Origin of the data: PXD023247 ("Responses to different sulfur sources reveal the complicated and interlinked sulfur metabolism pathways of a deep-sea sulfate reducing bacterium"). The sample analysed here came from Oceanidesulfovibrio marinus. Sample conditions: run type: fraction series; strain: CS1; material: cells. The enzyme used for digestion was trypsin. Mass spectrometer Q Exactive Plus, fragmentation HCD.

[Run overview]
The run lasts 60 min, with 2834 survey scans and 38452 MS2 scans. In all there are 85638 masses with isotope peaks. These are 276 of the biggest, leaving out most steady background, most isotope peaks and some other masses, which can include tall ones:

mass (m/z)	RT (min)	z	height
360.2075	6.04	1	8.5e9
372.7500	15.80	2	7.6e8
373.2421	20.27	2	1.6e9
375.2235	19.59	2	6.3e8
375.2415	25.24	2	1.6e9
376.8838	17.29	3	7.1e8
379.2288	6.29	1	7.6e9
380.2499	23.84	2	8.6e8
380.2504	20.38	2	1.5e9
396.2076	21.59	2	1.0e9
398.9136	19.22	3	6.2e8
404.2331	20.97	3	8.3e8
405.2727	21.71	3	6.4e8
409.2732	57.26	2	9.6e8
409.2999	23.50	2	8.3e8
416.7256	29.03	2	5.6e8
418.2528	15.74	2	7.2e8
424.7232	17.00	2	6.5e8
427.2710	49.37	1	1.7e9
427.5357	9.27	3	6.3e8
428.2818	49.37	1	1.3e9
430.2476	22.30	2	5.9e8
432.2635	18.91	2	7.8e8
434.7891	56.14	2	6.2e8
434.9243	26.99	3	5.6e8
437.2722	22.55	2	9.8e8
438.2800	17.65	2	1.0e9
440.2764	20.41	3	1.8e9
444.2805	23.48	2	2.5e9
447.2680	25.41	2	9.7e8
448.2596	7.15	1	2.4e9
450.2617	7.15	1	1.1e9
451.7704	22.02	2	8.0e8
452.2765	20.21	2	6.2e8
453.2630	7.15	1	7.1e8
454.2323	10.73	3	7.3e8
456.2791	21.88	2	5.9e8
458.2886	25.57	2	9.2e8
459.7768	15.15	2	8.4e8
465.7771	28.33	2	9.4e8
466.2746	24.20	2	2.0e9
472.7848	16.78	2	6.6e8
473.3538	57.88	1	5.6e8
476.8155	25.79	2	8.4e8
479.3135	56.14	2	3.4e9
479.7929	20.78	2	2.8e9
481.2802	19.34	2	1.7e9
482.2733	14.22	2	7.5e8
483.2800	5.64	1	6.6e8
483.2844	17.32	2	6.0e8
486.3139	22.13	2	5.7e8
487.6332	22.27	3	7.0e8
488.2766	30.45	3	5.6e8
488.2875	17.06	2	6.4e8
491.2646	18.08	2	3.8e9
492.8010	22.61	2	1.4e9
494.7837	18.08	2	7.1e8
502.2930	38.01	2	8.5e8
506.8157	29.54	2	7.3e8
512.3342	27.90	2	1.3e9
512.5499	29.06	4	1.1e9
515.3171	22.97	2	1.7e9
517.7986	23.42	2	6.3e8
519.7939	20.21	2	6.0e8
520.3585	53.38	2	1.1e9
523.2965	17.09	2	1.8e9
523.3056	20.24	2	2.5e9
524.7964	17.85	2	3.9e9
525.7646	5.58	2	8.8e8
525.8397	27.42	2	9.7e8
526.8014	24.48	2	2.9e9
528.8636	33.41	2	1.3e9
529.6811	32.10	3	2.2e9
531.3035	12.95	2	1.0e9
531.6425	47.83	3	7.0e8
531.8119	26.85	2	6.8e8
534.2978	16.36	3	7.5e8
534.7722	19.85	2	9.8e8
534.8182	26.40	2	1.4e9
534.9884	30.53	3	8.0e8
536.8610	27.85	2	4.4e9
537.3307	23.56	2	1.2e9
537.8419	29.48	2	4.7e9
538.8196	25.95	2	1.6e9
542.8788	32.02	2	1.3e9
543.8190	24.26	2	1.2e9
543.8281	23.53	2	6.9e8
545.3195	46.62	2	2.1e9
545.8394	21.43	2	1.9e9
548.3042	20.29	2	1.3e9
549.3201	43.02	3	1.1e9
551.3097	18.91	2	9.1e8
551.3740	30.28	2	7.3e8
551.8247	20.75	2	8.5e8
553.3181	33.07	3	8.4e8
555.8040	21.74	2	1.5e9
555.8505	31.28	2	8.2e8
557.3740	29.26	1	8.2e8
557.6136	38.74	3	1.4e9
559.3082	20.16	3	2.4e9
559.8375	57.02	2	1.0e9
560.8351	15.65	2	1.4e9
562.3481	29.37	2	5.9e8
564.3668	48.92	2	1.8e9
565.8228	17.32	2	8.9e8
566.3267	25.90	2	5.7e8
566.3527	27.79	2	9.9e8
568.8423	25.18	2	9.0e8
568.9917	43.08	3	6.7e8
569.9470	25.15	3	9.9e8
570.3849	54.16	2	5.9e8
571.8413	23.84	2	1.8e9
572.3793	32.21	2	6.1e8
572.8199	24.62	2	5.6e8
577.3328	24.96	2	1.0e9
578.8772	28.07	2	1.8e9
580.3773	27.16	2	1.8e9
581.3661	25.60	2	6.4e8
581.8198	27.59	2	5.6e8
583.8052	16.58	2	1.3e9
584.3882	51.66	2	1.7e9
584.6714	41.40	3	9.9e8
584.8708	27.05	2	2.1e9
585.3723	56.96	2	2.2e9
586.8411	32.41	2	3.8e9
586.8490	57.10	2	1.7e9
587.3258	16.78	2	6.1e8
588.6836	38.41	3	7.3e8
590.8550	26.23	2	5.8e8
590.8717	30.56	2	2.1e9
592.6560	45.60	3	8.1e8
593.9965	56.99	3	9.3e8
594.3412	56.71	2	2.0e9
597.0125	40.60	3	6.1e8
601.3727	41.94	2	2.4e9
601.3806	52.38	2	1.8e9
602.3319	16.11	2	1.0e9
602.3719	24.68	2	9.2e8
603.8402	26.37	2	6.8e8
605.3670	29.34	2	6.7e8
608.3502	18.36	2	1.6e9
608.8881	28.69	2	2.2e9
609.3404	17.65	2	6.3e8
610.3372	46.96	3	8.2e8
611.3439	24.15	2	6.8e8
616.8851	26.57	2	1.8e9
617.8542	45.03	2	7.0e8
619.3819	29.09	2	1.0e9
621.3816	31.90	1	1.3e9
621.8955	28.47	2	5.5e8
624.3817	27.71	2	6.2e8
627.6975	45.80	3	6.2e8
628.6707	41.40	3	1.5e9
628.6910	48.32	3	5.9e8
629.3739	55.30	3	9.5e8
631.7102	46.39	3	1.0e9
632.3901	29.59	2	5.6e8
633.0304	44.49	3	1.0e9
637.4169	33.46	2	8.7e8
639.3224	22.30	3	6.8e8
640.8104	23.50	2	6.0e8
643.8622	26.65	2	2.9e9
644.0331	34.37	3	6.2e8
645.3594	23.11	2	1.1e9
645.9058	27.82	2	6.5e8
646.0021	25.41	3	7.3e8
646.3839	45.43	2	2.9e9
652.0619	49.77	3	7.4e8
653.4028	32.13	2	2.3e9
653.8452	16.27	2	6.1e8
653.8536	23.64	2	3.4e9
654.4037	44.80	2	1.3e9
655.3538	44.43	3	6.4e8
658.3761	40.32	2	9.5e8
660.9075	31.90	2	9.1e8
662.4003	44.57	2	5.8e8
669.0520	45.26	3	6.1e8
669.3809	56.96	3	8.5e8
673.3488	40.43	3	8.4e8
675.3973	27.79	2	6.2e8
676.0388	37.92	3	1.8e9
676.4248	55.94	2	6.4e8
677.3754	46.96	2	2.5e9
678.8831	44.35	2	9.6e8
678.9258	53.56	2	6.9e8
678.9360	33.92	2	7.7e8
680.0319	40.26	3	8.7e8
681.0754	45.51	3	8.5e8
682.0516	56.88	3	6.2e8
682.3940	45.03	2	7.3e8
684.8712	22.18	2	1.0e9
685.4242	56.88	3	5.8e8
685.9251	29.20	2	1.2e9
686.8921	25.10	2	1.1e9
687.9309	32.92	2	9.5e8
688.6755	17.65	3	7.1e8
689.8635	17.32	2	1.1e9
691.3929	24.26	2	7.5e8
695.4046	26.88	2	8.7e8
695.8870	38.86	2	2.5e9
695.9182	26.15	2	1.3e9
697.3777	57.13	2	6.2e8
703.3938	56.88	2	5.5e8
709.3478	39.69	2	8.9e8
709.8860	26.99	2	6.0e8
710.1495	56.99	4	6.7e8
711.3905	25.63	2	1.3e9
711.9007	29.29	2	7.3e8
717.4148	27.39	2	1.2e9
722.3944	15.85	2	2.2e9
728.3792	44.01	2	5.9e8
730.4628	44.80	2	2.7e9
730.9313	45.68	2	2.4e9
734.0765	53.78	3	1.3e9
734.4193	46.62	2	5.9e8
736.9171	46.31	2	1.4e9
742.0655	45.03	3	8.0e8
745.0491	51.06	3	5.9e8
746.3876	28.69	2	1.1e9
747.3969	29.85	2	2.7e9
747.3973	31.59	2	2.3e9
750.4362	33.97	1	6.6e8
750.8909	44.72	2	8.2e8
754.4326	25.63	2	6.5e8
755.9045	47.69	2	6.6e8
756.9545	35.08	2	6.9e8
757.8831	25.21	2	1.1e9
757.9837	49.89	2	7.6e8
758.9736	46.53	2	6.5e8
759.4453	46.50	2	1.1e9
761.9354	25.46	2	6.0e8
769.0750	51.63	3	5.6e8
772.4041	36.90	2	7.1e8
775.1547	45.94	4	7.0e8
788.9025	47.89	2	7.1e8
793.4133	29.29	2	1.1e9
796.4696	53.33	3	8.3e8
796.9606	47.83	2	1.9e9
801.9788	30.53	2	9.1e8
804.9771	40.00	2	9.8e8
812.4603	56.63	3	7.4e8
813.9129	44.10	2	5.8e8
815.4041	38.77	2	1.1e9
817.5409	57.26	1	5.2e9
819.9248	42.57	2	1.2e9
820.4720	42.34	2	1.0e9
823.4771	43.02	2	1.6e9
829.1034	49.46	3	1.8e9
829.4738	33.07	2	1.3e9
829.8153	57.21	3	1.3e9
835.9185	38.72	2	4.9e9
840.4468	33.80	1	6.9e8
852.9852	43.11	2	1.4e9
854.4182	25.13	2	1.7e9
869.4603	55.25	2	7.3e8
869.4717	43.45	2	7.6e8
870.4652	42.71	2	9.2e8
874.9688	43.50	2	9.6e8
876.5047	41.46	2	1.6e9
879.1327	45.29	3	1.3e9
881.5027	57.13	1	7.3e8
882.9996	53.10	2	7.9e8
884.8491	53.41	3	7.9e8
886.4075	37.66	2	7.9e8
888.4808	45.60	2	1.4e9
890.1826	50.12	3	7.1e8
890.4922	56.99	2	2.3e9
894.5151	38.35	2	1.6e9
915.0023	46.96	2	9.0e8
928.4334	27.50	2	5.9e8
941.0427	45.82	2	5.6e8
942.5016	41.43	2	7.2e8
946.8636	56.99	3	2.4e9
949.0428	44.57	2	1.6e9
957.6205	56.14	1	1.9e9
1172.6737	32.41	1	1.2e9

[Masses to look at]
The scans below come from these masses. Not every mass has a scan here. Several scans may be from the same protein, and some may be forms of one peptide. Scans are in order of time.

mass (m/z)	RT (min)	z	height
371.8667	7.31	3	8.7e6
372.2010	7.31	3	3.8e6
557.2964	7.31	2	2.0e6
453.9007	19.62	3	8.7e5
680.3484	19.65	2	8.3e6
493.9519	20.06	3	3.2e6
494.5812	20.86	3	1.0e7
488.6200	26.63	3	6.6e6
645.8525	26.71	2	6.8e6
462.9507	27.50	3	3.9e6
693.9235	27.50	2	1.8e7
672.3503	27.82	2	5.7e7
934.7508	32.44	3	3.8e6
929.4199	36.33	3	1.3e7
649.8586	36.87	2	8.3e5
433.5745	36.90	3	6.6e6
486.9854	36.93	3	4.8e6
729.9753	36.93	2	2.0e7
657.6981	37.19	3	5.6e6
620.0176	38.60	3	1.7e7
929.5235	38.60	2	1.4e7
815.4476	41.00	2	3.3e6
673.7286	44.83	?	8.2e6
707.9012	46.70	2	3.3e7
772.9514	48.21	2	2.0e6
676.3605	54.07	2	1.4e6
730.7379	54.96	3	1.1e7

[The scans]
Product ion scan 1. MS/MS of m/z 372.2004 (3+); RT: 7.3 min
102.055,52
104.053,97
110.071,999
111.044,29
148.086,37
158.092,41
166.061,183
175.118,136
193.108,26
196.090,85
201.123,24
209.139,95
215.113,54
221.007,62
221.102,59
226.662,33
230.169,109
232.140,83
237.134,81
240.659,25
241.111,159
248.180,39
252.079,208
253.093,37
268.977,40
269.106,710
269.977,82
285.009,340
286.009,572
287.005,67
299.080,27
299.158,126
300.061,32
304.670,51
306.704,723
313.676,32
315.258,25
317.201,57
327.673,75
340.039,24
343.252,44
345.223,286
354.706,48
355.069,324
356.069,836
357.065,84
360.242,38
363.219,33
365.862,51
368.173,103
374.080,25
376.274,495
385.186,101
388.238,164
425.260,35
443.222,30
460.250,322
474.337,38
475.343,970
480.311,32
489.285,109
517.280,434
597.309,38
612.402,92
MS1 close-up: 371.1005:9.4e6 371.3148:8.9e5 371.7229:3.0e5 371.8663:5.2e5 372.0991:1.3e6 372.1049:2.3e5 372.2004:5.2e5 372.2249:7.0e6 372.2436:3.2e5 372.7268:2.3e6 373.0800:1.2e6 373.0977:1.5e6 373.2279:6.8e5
Matched peaks: y1+ 175.118; y2+ 232.140; y3+ 345.223; y4+ 460.250; y5+ 597.309; y5++ 299.158; b1+ 317.201; b2+ 388.238; b3+ 517.280; b4++ 327.673; b5++ 385.186; y1-NH3+ 158.092; y2-NH3+ 215.113; y4-NH3+ 443.222; a2+ 360.242; a3+ 489.285; parent-H2O+++ 365.862; imm E 102.055; imm H 110.071; intact tag 230.169
Peptide: [+229.1629]-SAEHDLGR with an M+1 precursor [very high]
From: (4Fe-4S)-binding protein (DQK91_17285, A0A6P1ZDW0)

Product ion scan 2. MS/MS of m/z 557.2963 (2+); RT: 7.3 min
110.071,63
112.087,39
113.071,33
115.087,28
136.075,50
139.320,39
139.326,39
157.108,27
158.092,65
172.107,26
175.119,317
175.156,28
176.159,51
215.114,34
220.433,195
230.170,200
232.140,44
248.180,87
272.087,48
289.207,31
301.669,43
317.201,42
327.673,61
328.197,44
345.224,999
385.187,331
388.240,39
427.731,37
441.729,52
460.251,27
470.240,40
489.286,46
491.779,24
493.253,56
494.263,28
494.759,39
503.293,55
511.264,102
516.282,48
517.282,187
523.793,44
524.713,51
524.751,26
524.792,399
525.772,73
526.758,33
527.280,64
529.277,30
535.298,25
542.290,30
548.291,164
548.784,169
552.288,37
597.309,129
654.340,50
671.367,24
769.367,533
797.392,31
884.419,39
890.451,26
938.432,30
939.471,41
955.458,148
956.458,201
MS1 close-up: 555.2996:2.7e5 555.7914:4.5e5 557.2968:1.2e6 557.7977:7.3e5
Matched peaks: y1+ 175.119; y2+ 232.140; y3+ 345.224; y4+ 460.251; y5+ 597.309; y7+ 797.392; b1+ 317.201; b2+ 388.240; b3+ 517.282; b4+ 654.340; b4++ 327.673; b5+ 769.367; b5++ 385.187; b6++ 441.729; b7+ 939.471; b7++ 470.240; y1-H2O+ 157.108; y1-NH3+ 158.092; y2-NH3+ 215.114; y3-NH3+ 328.197; a1+ 289.207; a3+ 489.286; parent-H2O++ 548.291; parent-NH3++ 548.784; imm H 110.071; imm R-NH3 112.087; intact tag 230.170
Peptide: [+229.1629]-SAEHDLGR [very high]
From: (4Fe-4S)-binding protein (DQK91_17285, A0A6P1ZDW0)

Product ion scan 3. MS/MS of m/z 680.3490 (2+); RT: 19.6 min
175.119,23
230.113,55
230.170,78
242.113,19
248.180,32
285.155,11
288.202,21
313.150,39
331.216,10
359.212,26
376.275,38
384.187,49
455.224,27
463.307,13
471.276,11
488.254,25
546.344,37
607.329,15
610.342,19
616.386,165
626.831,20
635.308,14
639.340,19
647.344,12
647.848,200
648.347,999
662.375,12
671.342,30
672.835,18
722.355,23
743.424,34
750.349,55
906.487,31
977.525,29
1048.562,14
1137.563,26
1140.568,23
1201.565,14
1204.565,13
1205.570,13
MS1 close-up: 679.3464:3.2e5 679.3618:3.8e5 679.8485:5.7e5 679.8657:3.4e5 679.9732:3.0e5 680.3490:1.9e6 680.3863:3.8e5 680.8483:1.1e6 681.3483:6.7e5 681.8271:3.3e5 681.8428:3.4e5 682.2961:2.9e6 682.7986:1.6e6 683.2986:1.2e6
Matched peaks: y1+ 376.275; y2+ 463.307; y3+ 610.342; b1+ 359.212; b2+ 488.254; b4+ 750.349; y3-CH4SO+ 546.344; a1+ 331.216; a3+ 607.329; a4+ 722.355; parent-CH4SO++ 648.347; parent-H2O++ 671.342; intact tag 230.170
Peptide: [+229.1629]-EEFDM[+15.9949]SK[+229.1629] [high]
From: Uncharacterized protein (DQK91_04530, A0A6P1ZNF8)

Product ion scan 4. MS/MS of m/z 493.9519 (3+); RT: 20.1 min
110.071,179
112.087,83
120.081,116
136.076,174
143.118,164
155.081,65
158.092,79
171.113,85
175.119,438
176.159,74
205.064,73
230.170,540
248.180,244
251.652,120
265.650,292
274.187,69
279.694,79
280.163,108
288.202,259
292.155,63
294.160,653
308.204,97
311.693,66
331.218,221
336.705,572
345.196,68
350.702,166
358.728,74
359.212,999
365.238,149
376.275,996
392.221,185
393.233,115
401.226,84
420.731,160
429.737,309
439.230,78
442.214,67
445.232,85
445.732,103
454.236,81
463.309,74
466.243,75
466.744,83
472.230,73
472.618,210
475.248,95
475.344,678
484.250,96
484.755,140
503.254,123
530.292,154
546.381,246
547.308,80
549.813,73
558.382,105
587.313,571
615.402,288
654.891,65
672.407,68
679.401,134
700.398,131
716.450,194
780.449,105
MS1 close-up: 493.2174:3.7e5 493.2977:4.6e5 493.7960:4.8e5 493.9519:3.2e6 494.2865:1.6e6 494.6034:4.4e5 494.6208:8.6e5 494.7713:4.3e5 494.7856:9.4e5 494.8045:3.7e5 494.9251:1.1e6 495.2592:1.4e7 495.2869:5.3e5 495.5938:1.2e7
Matched peaks: y1+ 376.275; y2+ 475.344; y3++ 311.693; y4+ 679.401; y5+ 780.449; b1+ 393.233; b2+ 530.292; b2++ 265.650; b3+ 587.313; b3++ 294.160; b4+ 700.398; b4++ 350.702; b5++ 401.226; b6++ 429.737; b7++ 503.254; y3-CH4SO+ 558.382; y3-CH4SO++ 279.694; y4-CH4SO+ 615.402; y5-CH4SO+ 716.450; b5-H2O++ 392.221; b6-H2O++ 420.731; a1+ 365.238; a4+ 672.407; parent-CH4SO+++ 472.618; internal GI-CO 143.118; internal GI 171.113; internal GM[+15.9949] 205.064; imm H 110.071; imm Y 136.076; intact tag 230.170
Peptide: [+229.1629]-YHGITGM[+15.9949]VK[+229.1629] [very high]
From: Flagellar motor switch protein FliM (fliM, A0A6P1ZF05)

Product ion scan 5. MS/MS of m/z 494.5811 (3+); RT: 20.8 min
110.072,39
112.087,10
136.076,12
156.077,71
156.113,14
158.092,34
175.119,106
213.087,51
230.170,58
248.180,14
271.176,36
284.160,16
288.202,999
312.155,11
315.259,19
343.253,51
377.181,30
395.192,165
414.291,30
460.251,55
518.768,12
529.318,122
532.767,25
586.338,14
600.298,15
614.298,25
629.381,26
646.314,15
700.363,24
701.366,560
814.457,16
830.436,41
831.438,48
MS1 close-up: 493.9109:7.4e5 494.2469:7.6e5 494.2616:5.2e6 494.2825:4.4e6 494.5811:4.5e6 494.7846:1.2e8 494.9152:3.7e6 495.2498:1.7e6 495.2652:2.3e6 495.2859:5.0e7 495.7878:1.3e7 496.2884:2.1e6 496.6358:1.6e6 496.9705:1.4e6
Matched peaks: no ion series assigned
Peptide: unknown

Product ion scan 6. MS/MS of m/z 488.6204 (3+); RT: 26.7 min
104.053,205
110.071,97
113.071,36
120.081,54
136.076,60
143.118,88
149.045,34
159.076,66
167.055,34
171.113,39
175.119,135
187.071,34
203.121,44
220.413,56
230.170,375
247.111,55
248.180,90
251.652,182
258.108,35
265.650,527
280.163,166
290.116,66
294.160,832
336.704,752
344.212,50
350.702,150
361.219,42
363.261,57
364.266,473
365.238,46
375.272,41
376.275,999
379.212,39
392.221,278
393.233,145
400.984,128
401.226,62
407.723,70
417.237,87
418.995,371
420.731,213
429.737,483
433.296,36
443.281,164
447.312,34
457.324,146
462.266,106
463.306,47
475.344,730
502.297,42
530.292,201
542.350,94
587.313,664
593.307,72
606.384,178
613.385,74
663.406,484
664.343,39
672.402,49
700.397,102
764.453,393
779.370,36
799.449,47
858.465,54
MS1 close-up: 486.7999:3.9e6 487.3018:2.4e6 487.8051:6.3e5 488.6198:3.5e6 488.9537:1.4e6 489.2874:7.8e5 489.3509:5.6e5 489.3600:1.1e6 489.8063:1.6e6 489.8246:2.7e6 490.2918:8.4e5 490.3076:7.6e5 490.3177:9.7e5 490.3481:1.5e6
Relative to scan 4, the neutral mass is about 15.99 Da lighter. The peaks in common include scan 4's b3+, b3++, b4+, b4++, b5++, b6++, y1+ and y2+. Shifted by that mass: scan 4's y4+ to 663.406, y5+ to 764.453.
Matched peaks: y1+ 376.275; y2+ 475.344; y3+ 606.384; y4+ 663.406; y5+ 764.453; b1+ 393.233; b2+ 530.292; b2++ 265.650; b3+ 587.313; b3++ 294.160; b4+ 700.397; b4++ 350.702; b5++ 401.226; b6+ 858.465; b6++ 429.737; b5-H2O++ 392.221; b6-H2O++ 420.731; a1+ 365.238; a2+ 502.297; a4+ 672.402; internal GI-CO 143.118; internal TG 159.076; internal GI 171.113; internal TGM 290.116; imm M 104.053; imm H 110.071; imm Y 136.076; intact tag 230.170
Peptide: [+229.1629]-YHGITGMVK[+229.1629] [very high]
From: Flagellar motor switch protein FliM (fliM, A0A6P1ZF05)
Looks chimeric with: [+229.1629]-NVVAADAMTVSR/3 at m/z 488.27, with y1+ 175.119; y3+ 361.219; b2+ 443.281; y4+ 462.266; b3+ 542.350; y5+ 593.307; b4+ 613.385; y6+ 664.343; y7+ 779.370; b6+ 799.449

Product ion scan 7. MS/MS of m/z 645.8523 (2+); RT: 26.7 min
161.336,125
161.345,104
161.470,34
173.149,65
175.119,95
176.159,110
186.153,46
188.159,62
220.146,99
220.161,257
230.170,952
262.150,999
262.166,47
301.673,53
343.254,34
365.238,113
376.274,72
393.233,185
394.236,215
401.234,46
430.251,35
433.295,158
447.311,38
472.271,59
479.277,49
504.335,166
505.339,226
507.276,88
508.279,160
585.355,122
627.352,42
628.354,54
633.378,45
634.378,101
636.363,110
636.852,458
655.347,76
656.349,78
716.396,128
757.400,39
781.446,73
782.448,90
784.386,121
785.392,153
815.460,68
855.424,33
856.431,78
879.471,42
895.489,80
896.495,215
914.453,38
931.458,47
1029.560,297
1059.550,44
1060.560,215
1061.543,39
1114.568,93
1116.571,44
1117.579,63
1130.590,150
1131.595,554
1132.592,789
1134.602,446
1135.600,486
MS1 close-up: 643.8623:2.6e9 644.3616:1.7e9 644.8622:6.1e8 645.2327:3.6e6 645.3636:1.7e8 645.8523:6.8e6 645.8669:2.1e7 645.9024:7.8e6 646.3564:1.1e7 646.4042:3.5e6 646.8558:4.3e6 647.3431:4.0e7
Matched peaks: y1+ 175.119; y2+ 262.150; b2+ 401.234; b3+ 472.271; b4+ 585.355; b5+ 716.396; b6+ 815.460; b8+ 1029.560; parent-H2O++ 636.852; intact tag 230.170
Peptide: [+229.1629]-GNAIMVVDSR [high]
From: Flagellar motor switch protein FliM (fliM, A0A6P1ZF05)

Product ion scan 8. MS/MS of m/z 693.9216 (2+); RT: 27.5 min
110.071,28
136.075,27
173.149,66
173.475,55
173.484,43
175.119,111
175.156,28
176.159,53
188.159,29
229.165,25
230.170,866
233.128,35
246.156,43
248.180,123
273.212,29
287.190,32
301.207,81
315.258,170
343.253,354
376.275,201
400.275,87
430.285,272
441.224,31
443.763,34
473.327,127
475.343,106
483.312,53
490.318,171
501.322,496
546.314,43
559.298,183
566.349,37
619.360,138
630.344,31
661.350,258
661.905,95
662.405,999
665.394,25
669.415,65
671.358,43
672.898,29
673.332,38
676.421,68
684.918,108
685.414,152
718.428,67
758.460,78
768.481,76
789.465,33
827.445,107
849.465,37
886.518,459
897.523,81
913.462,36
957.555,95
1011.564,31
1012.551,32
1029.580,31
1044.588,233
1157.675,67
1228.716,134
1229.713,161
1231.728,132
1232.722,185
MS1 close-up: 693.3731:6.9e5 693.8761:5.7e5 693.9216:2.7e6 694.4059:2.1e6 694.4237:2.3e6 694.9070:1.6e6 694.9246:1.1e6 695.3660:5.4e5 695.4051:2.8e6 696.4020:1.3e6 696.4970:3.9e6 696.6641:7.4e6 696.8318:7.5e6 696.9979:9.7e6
Matched peaks: y1+ 376.275; y2+ 490.318; y3+ 619.360; y4+ 718.428; y5+ 789.465; y6+ 886.518; y6++ 443.763; y7+ 957.555; y8+ 1044.588; b1+ 343.253; b2+ 430.285; b3+ 501.322; b5+ 669.415; b6+ 768.481; b7+ 897.523; b8+ 1011.564; b3-H2O+ 483.312; a1+ 315.258; a3+ 473.327; parent-H2O++ 684.918; intact tag 230.170; parent-H2O++ isotope 685.414
Peptide: [+229.1629]-LSAPAVENK[+229.1629] [very high]
From: UPF0235 protein DQK91_12035 (DQK91_12035, A0A6P1ZIK4)

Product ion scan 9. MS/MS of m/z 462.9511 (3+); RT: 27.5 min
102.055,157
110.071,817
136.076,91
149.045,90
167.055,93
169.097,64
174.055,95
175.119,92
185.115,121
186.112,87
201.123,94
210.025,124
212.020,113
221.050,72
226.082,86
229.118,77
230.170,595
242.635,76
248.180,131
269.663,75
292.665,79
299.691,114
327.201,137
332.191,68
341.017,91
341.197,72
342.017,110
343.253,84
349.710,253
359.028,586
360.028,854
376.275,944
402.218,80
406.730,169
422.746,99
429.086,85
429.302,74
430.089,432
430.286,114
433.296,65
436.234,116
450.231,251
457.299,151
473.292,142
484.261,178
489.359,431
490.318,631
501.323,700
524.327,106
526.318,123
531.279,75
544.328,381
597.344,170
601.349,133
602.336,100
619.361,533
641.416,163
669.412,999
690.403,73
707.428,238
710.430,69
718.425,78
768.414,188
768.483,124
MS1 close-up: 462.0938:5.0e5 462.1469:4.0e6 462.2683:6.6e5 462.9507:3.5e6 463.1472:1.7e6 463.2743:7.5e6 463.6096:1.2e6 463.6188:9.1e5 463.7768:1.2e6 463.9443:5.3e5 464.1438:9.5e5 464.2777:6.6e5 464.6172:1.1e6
The same neutral mass as scan 8, in a different charge state and at about the same time. Recurring here: that scan's b2+, b3+, b5+, b6+, y1+, y2+, y3+ and y4+.
Matched peaks: y1+ 376.275; y2+ 490.318; y3+ 619.361; y4+ 718.425; b1+ 343.253; b2+ 430.286; b3+ 501.323; b5+ 669.412; b6+ 768.483; y2-NH3+ 473.292; y3-H2O+ 601.349; y3-NH3+ 602.336; a5+ 641.416; imm E 102.055; intact tag 230.170
Peptide: [+229.1629]-LSAPAVENK[+229.1629] [very high]
From: UPF0235 protein DQK91_12035 (DQK91_12035, A0A6P1ZIK4)

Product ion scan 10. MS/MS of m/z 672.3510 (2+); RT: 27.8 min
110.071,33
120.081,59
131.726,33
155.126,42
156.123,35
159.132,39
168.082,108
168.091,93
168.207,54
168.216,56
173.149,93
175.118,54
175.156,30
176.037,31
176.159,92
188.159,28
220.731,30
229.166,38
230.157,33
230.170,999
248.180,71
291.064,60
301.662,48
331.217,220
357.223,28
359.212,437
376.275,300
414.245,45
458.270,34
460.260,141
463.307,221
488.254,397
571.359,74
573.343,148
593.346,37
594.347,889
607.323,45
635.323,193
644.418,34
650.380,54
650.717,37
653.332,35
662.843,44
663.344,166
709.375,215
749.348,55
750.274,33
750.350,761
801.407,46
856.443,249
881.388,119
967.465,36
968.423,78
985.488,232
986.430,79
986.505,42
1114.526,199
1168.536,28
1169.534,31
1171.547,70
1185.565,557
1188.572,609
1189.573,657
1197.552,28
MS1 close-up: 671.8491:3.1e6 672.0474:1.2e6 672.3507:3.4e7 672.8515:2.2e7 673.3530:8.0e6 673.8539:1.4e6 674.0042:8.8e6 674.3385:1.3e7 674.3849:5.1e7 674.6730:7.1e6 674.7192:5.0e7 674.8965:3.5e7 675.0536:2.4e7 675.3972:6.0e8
Relative to scan 3, the neutral mass is about 16.00 Da lighter. Recurring here: scan 3's b1+, b2+, b4+, y1+ and y2+. Moved by the same mass: that scan's y3+ to 594.347.
Matched peaks: y1+ 376.275; y2+ 463.307; y3+ 594.347; y4+ 709.375; y5+ 856.443; y6+ 985.488; b1+ 359.212; b2+ 488.254; b3+ 635.323; b4+ 750.350; b5+ 881.388; b6+ 968.423; a1+ 331.217; a2+ 460.260; a3+ 607.323; parent-H2O++ 663.344; imm F 120.081; intact tag 230.170
Peptide: [+229.1629]-EEFDMSK[+229.1629] [very high]
From: Uncharacterized protein (DQK91_04530, A0A6P1ZNF8)

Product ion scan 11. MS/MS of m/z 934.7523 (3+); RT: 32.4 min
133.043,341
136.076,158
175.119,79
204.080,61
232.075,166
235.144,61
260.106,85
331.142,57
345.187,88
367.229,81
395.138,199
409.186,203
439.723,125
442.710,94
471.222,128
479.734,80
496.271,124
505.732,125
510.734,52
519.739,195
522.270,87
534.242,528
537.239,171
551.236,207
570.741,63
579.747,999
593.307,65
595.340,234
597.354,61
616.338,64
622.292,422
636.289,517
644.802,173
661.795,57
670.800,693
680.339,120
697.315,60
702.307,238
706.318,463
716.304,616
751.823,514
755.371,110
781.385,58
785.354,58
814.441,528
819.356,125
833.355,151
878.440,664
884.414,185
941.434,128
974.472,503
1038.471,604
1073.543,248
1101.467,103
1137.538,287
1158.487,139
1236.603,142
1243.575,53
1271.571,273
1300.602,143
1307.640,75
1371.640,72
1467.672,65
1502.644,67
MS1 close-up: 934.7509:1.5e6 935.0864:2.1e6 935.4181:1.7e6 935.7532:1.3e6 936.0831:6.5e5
Matched peaks: y1+ 175.119; y3+ 409.186; y4+ 522.270; y5+ 593.307; y6+ 680.339; y7+ 781.385; y8+ 878.440; y8++ 439.723; y9+ 1038.471; y9++ 519.739; y10+ 1137.538; y11+ 1300.602; y12+ 1371.640; b1+ 367.229; b2+ 496.271; b3+ 595.340; b4+ 755.371; b5+ 884.414; b5++ 442.710; b6+ 941.434; b6++ 471.222; b7+ 1101.467; b7++ 551.236; b8+ 1158.487; b8++ 579.747; b9+ 1271.571; b9++ 636.289; b10++ 716.304; b11+ 1502.644; b11++ 751.823; b12++ 833.355; y3-CH4SO+ 345.187; y6-CH4SO+ 616.338; y8-CH4SO+ 814.441; y9-CH4SO+ 974.472; y9-H2O++ 510.734; y10-CH4SO+ 1073.543; y11-CH4SO+ 1236.603; y12-CH4SO+ 1307.640; y13-CH4SO+ 1467.672; b8-H2O++ 570.741; a9+ 1243.575; internal C[+57.0215]A-CO 204.080; internal C[+57.0215]A 232.075; internal VC[+57.0215] 260.106; internal C[+57.0215]GL 331.142; internal C[+57.0215]AY 395.138; imm C(cam) 133.043; imm Y 136.076
Peptide: [+229.1629]-HEVC[+57.0215]EGC[+57.0215]GLC[+57.0215]AYVC[+57.0215]PTSAISM[+15.9949]R [very high]
From: (4Fe-4S)-binding protein (DQK91_17285, A0A6P1ZDW0)

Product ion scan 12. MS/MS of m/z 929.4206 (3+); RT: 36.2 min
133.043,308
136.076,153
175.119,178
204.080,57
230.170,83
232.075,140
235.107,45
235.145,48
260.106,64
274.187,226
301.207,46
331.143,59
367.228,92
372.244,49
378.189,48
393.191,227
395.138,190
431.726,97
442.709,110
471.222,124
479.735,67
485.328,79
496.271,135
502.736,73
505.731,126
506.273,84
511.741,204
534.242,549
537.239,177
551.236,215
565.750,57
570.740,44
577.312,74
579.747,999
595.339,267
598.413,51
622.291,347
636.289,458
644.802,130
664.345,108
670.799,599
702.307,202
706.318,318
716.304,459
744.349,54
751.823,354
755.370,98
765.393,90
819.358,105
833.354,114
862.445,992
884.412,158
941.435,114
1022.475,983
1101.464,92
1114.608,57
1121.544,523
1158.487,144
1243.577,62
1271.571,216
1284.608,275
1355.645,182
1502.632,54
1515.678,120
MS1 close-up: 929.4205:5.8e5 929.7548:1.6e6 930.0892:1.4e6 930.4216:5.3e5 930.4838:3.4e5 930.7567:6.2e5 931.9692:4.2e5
Against scan 11, this peptide measures about 16.00 Da lighter. Shared peaks include scan 11's b8++, b9+, b9++, b10++, b11+, b11++, b12++ and y1+. Moved by the same mass: that scan's y3+ to 393.191, y4+ to 506.273, y5+ to 577.312, y6+ to 664.345, y7+ to 765.393.
Matched peaks: y1+ 175.119; y3+ 393.191; y4+ 506.273; y5+ 577.312; y6+ 664.345; y7+ 765.393; y8+ 862.445; y8++ 431.726; y9+ 1022.475; y9++ 511.741; y10+ 1121.544; y11+ 1284.608; y12+ 1355.645; y13+ 1515.678; b1+ 367.228; b2+ 496.271; b3+ 595.339; b4+ 755.370; b4++ 378.189; b5+ 884.412; b5++ 442.709; b6+ 941.435; b6++ 471.222; b7+ 1101.464; b7++ 551.236; b8+ 1158.487; b8++ 579.747; b9+ 1271.571; b9++ 636.289; b10++ 716.304; b11+ 1502.632; b11++ 751.823; b12++ 833.354; y9-H2O++ 502.736; b8-H2O++ 570.740; a9+ 1243.577; internal C[+57.0215]A-CO 204.080; internal C[+57.0215]A 232.075; internal AY 235.107; internal VC[+57.0215] 260.106; internal C[+57.0215]GL 331.143; internal C[+57.0215]AY 395.138; imm C(cam) 133.043; imm Y 136.076; intact tag 230.170
Peptide: [+229.1629]-HEVC[+57.0215]EGC[+57.0215]GLC[+57.0215]AYVC[+57.0215]PTSAISMR [very high]
From: (4Fe-4S)-binding protein (DQK91_17285, A0A6P1ZDW0)

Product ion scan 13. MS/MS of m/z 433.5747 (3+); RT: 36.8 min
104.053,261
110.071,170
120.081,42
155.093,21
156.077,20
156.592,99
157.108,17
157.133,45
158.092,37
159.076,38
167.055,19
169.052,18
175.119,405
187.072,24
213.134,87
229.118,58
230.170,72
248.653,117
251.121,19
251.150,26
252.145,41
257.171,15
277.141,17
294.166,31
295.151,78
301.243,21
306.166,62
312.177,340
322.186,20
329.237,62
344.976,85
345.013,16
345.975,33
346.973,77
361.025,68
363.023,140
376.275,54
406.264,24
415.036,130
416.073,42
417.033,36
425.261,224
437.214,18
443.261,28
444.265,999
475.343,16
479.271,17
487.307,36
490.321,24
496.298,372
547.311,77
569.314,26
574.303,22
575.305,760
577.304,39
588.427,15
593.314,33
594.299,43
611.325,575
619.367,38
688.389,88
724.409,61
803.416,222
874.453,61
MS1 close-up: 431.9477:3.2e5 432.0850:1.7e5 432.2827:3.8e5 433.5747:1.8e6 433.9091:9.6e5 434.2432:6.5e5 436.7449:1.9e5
Matched peaks: y1+ 175.119; y2+ 312.177; y2++ 156.592; y3+ 425.261; y3++ 213.134; y4+ 496.298; y4++ 248.653; y5+ 611.325; y5++ 306.166; y6+ 724.409; b1+ 329.237; b2+ 444.265; b3+ 575.305; b4+ 688.389; b5+ 803.416; b6+ 874.453; y1-H2O+ 157.108; y1-NH3+ 158.092; y2-H2O+ 294.166; y2-NH3+ 295.151; y4-NH3+ 479.271; y5-H2O+ 593.314; y5-NH3+ 594.299; a1+ 301.243; a3+ 547.311; internal DA-CO 159.076; internal DA 187.072; internal LD 229.118; internal LH 251.150; internal ALH 322.186; internal DALH 437.214; imm M 104.053; imm H 110.071; intact tag 230.170
Peptide: [+229.1629]-VDMLDALHR [very high]
From: tRNA nucleotidyltransferase (E8L03_04535, A0ABX6NCB1)

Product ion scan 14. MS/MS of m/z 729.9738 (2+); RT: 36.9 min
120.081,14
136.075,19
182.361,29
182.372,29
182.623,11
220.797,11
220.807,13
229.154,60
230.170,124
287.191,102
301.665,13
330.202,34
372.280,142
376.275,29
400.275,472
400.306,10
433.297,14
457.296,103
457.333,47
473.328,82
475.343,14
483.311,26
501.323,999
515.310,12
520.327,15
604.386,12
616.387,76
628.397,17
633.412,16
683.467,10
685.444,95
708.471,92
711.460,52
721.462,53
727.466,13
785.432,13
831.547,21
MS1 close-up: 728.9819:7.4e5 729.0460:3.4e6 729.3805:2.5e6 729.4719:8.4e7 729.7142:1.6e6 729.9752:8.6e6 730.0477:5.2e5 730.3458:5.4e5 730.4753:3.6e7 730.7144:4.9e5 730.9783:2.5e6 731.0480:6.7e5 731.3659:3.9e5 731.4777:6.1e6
Matched peaks: y1+ 376.275; y2+ 433.297; y3+ 520.327; y4+ 633.412; y6+ 831.547; b2+ 515.310; b3+ 628.397; b4+ 727.466; y4-NH3+ 616.387; parent-NH3++ 721.462; intact tag 230.170
Peptide: [+229.1629]-REIVVLSGK[+229.1629] [high]
From: (4Fe-4S)-binding protein (DQK91_17285, A0A6P1ZDW0)

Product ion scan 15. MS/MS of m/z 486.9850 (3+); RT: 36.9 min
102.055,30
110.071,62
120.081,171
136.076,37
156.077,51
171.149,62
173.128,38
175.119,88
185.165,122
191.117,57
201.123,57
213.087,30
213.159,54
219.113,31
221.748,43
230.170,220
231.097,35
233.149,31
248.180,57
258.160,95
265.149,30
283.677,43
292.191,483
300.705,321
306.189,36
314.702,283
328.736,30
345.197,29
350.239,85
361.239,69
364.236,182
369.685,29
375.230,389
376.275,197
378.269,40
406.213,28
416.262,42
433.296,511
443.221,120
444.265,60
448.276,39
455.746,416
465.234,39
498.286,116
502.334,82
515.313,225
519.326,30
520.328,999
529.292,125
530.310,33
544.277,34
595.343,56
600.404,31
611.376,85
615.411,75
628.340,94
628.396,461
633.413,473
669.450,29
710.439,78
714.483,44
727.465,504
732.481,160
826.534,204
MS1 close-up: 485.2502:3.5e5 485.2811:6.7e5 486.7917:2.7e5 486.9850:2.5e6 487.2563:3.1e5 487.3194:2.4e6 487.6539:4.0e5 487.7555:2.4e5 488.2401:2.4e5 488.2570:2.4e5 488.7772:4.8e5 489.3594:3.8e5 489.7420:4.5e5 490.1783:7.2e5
The same neutral mass as scan 14, at another charge and at about the same time. The peaks in common include scan 14's b2+, b3+, b4+, y1+, y2+, y3+ and y4+.
Matched peaks: y1+ 376.275; y2+ 433.296; y3+ 520.328; y4+ 633.413; y5+ 732.481; b2+ 515.313; b2++ 258.160; b3+ 628.396; b3++ 314.702; b4+ 727.465; b4++ 364.236; b5+ 826.534; b2-NH3+ 498.286; b3-NH3+ 611.376; b3-NH3++ 306.189; b4-NH3+ 710.439; a3+ 600.404; internal LS-CO 173.128; internal IV-CO 185.165; internal LS 201.123; internal IV 213.159; imm E 102.055; intact tag 230.170
Peptide: [+229.1629]-REIVVLSGK[+229.1629] [very high]
From: (4Fe-4S)-binding protein (DQK91_17285, A0A6P1ZDW0)

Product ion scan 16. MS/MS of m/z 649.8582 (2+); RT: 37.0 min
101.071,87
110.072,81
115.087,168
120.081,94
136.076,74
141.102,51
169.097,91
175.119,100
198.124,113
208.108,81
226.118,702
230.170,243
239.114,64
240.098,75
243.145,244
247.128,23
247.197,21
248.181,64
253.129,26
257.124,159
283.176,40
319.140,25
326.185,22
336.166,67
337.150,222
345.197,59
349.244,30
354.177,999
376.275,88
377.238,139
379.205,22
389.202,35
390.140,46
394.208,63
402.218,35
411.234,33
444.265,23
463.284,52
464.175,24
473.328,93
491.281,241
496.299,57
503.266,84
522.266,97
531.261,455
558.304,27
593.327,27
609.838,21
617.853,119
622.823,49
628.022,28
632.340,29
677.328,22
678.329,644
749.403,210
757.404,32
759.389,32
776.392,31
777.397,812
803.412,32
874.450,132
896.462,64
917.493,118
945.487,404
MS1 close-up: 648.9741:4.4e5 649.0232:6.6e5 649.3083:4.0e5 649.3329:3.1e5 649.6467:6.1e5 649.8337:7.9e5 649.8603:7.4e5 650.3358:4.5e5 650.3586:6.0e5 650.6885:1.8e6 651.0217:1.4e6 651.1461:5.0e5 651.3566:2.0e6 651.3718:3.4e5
The same neutral mass as scan 13, in a different charge state and at about the same time. Shared peaks include that scan's b2+, b5+, b6+, y1+ and y4+.
Matched peaks: y1+ 175.119; y4+ 496.299; b2+ 444.265; b5+ 803.412; b6+ 874.450; imm H 110.072; intact tag 230.170
Peptide: [+229.1629]-VDMLDALHR [high]
From: tRNA nucleotidyltransferase (E8L03_04535, A0ABX6NCB1)

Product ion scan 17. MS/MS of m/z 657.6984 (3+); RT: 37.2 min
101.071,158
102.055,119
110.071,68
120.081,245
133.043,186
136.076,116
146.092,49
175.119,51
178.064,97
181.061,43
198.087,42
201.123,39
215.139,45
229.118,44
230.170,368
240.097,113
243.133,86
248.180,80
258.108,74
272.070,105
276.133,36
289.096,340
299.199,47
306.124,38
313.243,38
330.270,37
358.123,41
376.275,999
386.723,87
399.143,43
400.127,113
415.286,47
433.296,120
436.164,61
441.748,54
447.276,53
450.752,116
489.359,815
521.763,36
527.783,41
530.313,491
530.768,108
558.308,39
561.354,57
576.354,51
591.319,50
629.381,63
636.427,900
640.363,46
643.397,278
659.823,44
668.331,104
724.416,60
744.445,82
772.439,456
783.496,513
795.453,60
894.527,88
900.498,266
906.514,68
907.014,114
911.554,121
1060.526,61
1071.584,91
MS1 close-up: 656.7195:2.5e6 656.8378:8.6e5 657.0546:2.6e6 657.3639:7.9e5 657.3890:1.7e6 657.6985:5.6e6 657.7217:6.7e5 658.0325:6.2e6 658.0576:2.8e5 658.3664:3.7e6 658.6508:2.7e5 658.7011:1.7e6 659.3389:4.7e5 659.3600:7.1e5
Matched peaks: y1+ 376.275; y2+ 489.359; y3+ 636.427; y4+ 783.496; y5+ 911.554; y6+ 1071.584; b2+ 415.286; b3+ 530.313; b4+ 643.397; b5+ 772.439; b5++ 386.723; b6+ 900.498; b6++ 450.752; b7+ 1060.526; b7++ 530.768; b9++ 668.331; y5-NH3+ 894.527; y6-NH3++ 527.783; b6-H2O++ 441.748; b7-H2O++ 521.763; b9-NH3++ 659.823; a1+ 330.270; a5+ 744.445; internal DL-CO 201.123; internal LE-CO 215.139; internal DL 229.118; internal EQ-H2O 240.097; internal LE 243.133; internal EQ 258.108; internal QF 276.133; internal QC[+57.0215] 289.096; internal C[+57.0215]QF 436.164; imm Q 101.071; imm E 102.055; imm F 120.081; imm C(cam) 133.043; intact tag 230.170
Peptide: K[+229.1629]GDLEQC[+57.0215]QFFLK[+229.1629] [high]
From: Response regulator (DQK91_04695, A0A6P1ZK40)

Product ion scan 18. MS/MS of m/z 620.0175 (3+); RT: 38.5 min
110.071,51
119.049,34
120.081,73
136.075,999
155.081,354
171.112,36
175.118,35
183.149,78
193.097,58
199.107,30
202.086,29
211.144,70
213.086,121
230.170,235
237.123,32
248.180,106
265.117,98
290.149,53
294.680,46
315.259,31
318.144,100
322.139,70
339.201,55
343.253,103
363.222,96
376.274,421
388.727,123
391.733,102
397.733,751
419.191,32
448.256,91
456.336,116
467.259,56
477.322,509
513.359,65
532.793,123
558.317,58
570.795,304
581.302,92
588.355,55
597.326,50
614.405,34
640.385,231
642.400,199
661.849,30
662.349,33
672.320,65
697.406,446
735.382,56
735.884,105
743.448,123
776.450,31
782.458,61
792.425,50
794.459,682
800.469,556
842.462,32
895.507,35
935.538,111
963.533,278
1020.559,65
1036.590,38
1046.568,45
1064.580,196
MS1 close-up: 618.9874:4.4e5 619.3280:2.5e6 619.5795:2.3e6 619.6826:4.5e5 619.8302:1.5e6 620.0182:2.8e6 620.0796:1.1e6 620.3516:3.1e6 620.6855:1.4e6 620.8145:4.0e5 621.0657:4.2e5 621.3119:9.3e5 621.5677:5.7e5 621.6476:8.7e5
Matched peaks: y1+ 376.274; y2+ 477.322; y3+ 640.385; y4+ 697.406; y5+ 794.459; y5++ 397.733; y6+ 895.507; y6++ 448.256; b1+ 343.253; b2+ 456.336; b3+ 513.359; b4+ 642.400; b5+ 743.448; b6+ 800.469; b7+ 963.533; b8+ 1064.580; y5-H2O+ 776.450; y5-H2O++ 388.727; b6-H2O+ 782.458; b8-H2O+ 1046.568; a1+ 315.259; a4+ 614.405; a7+ 935.538; a8+ 1036.590; internal PG 155.081; internal LG 171.112; internal TP 199.107; internal YT-CO 237.123; internal YT 265.117; internal PGY 318.144; internal TGY 322.139; internal GYTP 419.191; imm Y 136.075; intact tag 230.170
Peptide: [+229.1629]-LLGETGYTPGYTK[+229.1629] [very high]
From: (4Fe-4S)-binding protein (DQK91_17285, A0A6P1ZDW0)

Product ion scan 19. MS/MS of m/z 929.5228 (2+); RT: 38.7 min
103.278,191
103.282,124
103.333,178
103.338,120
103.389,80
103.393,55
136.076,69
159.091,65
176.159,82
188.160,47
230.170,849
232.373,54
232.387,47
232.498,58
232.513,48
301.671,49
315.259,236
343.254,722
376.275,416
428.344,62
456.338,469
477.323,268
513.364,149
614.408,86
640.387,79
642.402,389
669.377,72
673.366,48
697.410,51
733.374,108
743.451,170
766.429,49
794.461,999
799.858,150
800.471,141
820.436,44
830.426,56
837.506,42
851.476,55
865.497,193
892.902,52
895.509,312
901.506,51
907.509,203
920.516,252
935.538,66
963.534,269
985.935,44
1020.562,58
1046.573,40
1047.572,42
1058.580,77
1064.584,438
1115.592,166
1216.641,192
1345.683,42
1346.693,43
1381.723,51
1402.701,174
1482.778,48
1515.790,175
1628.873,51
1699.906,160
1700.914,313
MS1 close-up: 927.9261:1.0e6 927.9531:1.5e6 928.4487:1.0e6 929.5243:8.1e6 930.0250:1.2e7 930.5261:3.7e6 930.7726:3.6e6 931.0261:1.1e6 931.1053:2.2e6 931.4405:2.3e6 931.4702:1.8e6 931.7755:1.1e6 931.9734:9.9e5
Same neutral mass as scan 18, at another charge and at about the same time. Shared peaks include scan 18's b7+, b8+, y1+, y2+, y3+, y4+, y5+ and y6+.
Matched peaks: y1+ 376.275; y2+ 477.323; y3+ 640.387; y4+ 697.410; y5+ 794.461; y6+ 895.509; y7+ 1058.580; y8+ 1115.592; y9+ 1216.641; y10+ 1345.683; y11+ 1402.701; y12+ 1515.790; b1+ 343.254; b2+ 456.338; b3+ 513.364; b4+ 642.402; b5+ 743.451; b6+ 800.471; b7+ 963.534; b8+ 1064.584; b11+ 1381.723; b12+ 1482.778; b8-H2O+ 1046.573; a1+ 315.259; a2+ 428.344; a4+ 614.408; a7+ 935.538; parent-H2O++ 920.516; imm Y 136.076; intact tag 230.170; b8-H2O+ isotope 1047.572; y10+ isotope 1346.693
Peptide: [+229.1629]-LLGETGYTPGYTK[+229.1629] [very high]
From: (4Fe-4S)-binding protein (DQK91_17285, A0A6P1ZDW0)

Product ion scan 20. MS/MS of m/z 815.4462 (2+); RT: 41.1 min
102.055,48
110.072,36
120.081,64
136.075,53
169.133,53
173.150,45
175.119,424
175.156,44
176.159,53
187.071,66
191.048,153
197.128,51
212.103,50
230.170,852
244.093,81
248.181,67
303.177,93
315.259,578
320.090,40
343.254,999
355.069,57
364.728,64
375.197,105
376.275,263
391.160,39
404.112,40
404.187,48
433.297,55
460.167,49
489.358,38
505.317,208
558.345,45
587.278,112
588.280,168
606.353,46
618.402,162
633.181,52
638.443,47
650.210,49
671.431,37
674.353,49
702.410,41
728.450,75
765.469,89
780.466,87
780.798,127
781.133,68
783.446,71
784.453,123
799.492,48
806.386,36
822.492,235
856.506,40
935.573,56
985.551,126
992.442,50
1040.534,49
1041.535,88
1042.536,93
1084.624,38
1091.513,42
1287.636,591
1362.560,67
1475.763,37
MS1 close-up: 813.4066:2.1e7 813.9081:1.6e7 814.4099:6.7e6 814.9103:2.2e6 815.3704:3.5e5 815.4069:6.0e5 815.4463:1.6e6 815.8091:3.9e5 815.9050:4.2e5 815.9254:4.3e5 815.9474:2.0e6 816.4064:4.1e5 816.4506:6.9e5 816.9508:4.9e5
Matched peaks: y1+ 175.119; y3+ 404.187; y8+ 992.442; y9+ 1091.513; y11+ 1287.636; b1+ 343.254; b4+ 638.443; y10-NH3++ 587.278; a1+ 315.259; imm E 102.055; intact tag 230.170
Peptide: [+229.1629]-IPVVMVTQENDR [high]
From: Response regulator (DQK91_04695, A0A6P1ZK40)

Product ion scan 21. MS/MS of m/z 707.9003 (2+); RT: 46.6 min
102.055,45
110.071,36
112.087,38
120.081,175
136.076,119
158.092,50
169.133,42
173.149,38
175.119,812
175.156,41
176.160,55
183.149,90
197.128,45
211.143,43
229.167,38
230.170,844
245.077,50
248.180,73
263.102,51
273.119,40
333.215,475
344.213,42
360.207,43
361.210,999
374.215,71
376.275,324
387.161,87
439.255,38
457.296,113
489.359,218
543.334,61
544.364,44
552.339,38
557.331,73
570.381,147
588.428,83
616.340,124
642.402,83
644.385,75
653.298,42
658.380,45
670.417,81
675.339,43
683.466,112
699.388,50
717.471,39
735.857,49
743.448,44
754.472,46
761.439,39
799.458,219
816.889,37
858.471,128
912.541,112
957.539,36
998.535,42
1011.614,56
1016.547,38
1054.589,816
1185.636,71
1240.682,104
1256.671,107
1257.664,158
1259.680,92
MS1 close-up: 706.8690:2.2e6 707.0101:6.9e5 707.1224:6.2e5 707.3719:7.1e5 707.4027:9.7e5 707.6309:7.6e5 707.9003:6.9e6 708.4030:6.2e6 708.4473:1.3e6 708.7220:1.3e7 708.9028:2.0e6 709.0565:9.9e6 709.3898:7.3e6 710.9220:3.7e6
Matched peaks: y1+ 175.119; y5+ 616.340; y7+ 858.471; y8+ 957.539; y9+ 1054.589; b1+ 361.210; b3+ 557.331; b4+ 670.417; b5+ 799.458; b6+ 912.541; b7+ 1011.614; b9+ 1240.682; y1-NH3+ 158.092; y2-NH3+ 273.119; y3-NH3+ 387.161; a1+ 333.215; parent-NH3++ 699.388; internal PV-CO 169.133; internal PV 197.128; internal PVLE 439.255; internal PVLEI 552.339; imm E 102.055; imm R-NH3 112.087; intact tag 230.170
Peptide: [+229.1629]-MPVLEIVNDR [very high]
From: Flagellar motor switch protein FliM (fliM, A0A6P1ZF05)

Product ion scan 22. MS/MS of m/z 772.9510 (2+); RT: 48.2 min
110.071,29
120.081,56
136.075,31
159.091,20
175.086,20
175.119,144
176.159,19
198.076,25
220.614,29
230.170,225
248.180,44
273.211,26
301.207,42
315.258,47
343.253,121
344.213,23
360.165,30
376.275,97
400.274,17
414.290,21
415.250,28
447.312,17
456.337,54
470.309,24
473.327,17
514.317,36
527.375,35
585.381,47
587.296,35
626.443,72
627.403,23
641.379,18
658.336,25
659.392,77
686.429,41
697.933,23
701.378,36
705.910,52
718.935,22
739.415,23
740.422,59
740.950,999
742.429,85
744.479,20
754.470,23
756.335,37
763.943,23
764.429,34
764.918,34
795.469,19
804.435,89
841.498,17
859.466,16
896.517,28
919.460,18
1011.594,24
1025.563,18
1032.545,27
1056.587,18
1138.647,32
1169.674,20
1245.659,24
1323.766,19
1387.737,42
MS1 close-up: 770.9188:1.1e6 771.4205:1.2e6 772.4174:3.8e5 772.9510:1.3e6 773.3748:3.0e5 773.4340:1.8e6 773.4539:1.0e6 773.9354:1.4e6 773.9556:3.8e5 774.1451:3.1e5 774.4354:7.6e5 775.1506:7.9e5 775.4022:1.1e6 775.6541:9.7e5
Matched peaks: y1+ 175.119; y7+ 859.466; b1+ 343.253; b2+ 456.337; b3+ 585.381; b4+ 686.429; b7+ 1011.594; y4-CH4SO+ 470.309; y7-CH4SO+ 795.469; y8-CH4SO+ 896.517; y9-CH4SO+ 1025.563; y10-CH4SO+ 1138.647; a1+ 315.258; parent-CH4SO++ 740.950; parent-H2O++ 763.943; parent-NH3++ 764.429; intact tag 230.170
Peptide: [+229.1629]-LLETPVEM[+15.9949]LVR [very high]
From: Flagellar motor switch protein FliM (fliM, A0A6P1ZF05)

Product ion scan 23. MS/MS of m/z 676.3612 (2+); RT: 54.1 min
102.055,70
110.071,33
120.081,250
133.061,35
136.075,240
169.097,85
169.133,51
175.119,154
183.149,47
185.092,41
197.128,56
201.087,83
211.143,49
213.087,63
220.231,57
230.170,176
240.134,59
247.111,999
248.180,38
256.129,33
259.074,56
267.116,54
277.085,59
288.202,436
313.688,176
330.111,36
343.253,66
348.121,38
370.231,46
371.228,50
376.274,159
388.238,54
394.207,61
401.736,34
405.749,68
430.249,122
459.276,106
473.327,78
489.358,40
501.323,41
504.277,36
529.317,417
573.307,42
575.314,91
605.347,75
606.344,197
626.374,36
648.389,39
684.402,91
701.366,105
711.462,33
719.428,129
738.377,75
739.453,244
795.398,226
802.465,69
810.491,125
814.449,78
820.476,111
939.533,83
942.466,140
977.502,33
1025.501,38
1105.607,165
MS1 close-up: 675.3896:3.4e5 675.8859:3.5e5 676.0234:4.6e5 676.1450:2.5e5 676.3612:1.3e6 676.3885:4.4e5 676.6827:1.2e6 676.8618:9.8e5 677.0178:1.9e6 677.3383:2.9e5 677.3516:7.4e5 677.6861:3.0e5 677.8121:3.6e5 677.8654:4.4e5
Matched peaks: y2+ 247.111; b2+ 388.238; b3+ 459.276; b4+ 606.344; b5+ 719.428; b6+ 820.476; b9+ 1105.607; b2-H2O+ 370.231; b6-H2O+ 802.465; imm F 120.081; intact tag 230.170
Peptide: [+229.1629]-SAAFLTLGDPM [very high]
From: Precorrin-2 C(20)-methyltransferase (cobI, A0ABX6NEV3)

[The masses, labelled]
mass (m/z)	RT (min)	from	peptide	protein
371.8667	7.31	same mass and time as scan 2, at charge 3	[+229.1629]-SAEHDLGR	(4Fe-4S)-binding protein (A0A6P1ZDW0)
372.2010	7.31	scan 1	[+229.1629]-SAEHDLGR with an M+1 precursor	(4Fe-4S)-binding protein (A0A6P1ZDW0)
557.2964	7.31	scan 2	[+229.1629]-SAEHDLGR	(4Fe-4S)-binding protein (A0A6P1ZDW0)
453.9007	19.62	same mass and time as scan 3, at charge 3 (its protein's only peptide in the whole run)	[+229.1629]-EEFDM[+15.9949]SK[+229.1629]	Uncharacterized protein (A0A6P1ZNF8) (rests on one peptide)
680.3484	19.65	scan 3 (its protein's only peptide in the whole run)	[+229.1629]-EEFDM[+15.9949]SK[+229.1629]	Uncharacterized protein (A0A6P1ZNF8) (rests on one peptide)
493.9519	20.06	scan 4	[+229.1629]-YHGITGM[+15.9949]VK[+229.1629]	fliM
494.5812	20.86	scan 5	no label	-
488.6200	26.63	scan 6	[+229.1629]-YHGITGMVK[+229.1629]	fliM
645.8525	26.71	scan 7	[+229.1629]-GNAIMVVDSR	fliM
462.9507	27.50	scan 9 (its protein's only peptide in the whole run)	[+229.1629]-LSAPAVENK[+229.1629]	UPF0235 protein DQK91_12035 (A0A6P1ZIK4) (rests on one peptide)
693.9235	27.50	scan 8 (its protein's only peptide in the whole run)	[+229.1629]-LSAPAVENK[+229.1629]	UPF0235 protein DQK91_12035 (A0A6P1ZIK4) (rests on one peptide)
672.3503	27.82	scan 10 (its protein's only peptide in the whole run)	[+229.1629]-EEFDMSK[+229.1629]	Uncharacterized protein (A0A6P1ZNF8) (rests on one peptide)
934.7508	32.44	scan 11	[+229.1629]-HEVC[+57.0215]EGC[+57.0215]GLC[+57.0215]AYVC[+57.0215]PTSAISM[+15.9949]R	(4Fe-4S)-binding protein (A0A6P1ZDW0)
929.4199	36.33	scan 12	[+229.1629]-HEVC[+57.0215]EGC[+57.0215]GLC[+57.0215]AYVC[+57.0215]PTSAISMR	(4Fe-4S)-binding protein (A0A6P1ZDW0)
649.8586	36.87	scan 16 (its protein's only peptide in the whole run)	[+229.1629]-VDMLDALHR	tRNA nucleotidyltransferase (A0ABX6NCB1) (rests on one peptide)
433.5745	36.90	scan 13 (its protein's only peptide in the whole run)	[+229.1629]-VDMLDALHR	tRNA nucleotidyltransferase (A0ABX6NCB1) (rests on one peptide)
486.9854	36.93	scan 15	[+229.1629]-REIVVLSGK[+229.1629]	(4Fe-4S)-binding protein (A0A6P1ZDW0)
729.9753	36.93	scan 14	[+229.1629]-REIVVLSGK[+229.1629]	(4Fe-4S)-binding protein (A0A6P1ZDW0)
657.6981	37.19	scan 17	K[+229.1629]GDLEQC[+57.0215]QFFLK[+229.1629]	Response regulator (A0A6P1ZK40)
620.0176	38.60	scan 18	[+229.1629]-LLGETGYTPGYTK[+229.1629]	(4Fe-4S)-binding protein (A0A6P1ZDW0)
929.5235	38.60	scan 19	[+229.1629]-LLGETGYTPGYTK[+229.1629]	(4Fe-4S)-binding protein (A0A6P1ZDW0)
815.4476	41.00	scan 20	[+229.1629]-IPVVMVTQENDR	Response regulator (A0A6P1ZK40)
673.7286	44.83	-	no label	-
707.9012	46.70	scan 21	[+229.1629]-MPVLEIVNDR	fliM
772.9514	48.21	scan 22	[+229.1629]-LLETPVEM[+15.9949]LVR	fliM
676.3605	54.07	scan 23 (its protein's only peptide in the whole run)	[+229.1629]-SAAFLTLGDPM	cobI (rests on one peptide)
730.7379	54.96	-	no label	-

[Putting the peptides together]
- Scans 1, 2, 11, 12, 14, 15, 18 and 19: 4 peptides of (4Fe-4S)-binding protein (DQK91_17285, A0A6P1ZDW0). These scans cover residues 2-10, 95-116, 199-206 and 285-297 of its 304 residues.
- Scans 4, 6, 7, 21 and 22: 4 peptides of Flagellar motor switch protein FliM (fliM, A0A6P1ZF05). These scans cover residues 51-60, 112-121, 252-262 and 302-310 of its 326 residues.
- Scans 17 and 20: 2 peptides of Response regulator (DQK91_04695, A0A6P1ZK40). These scans cover residues 93-104 and 225-236 of its 375 residues.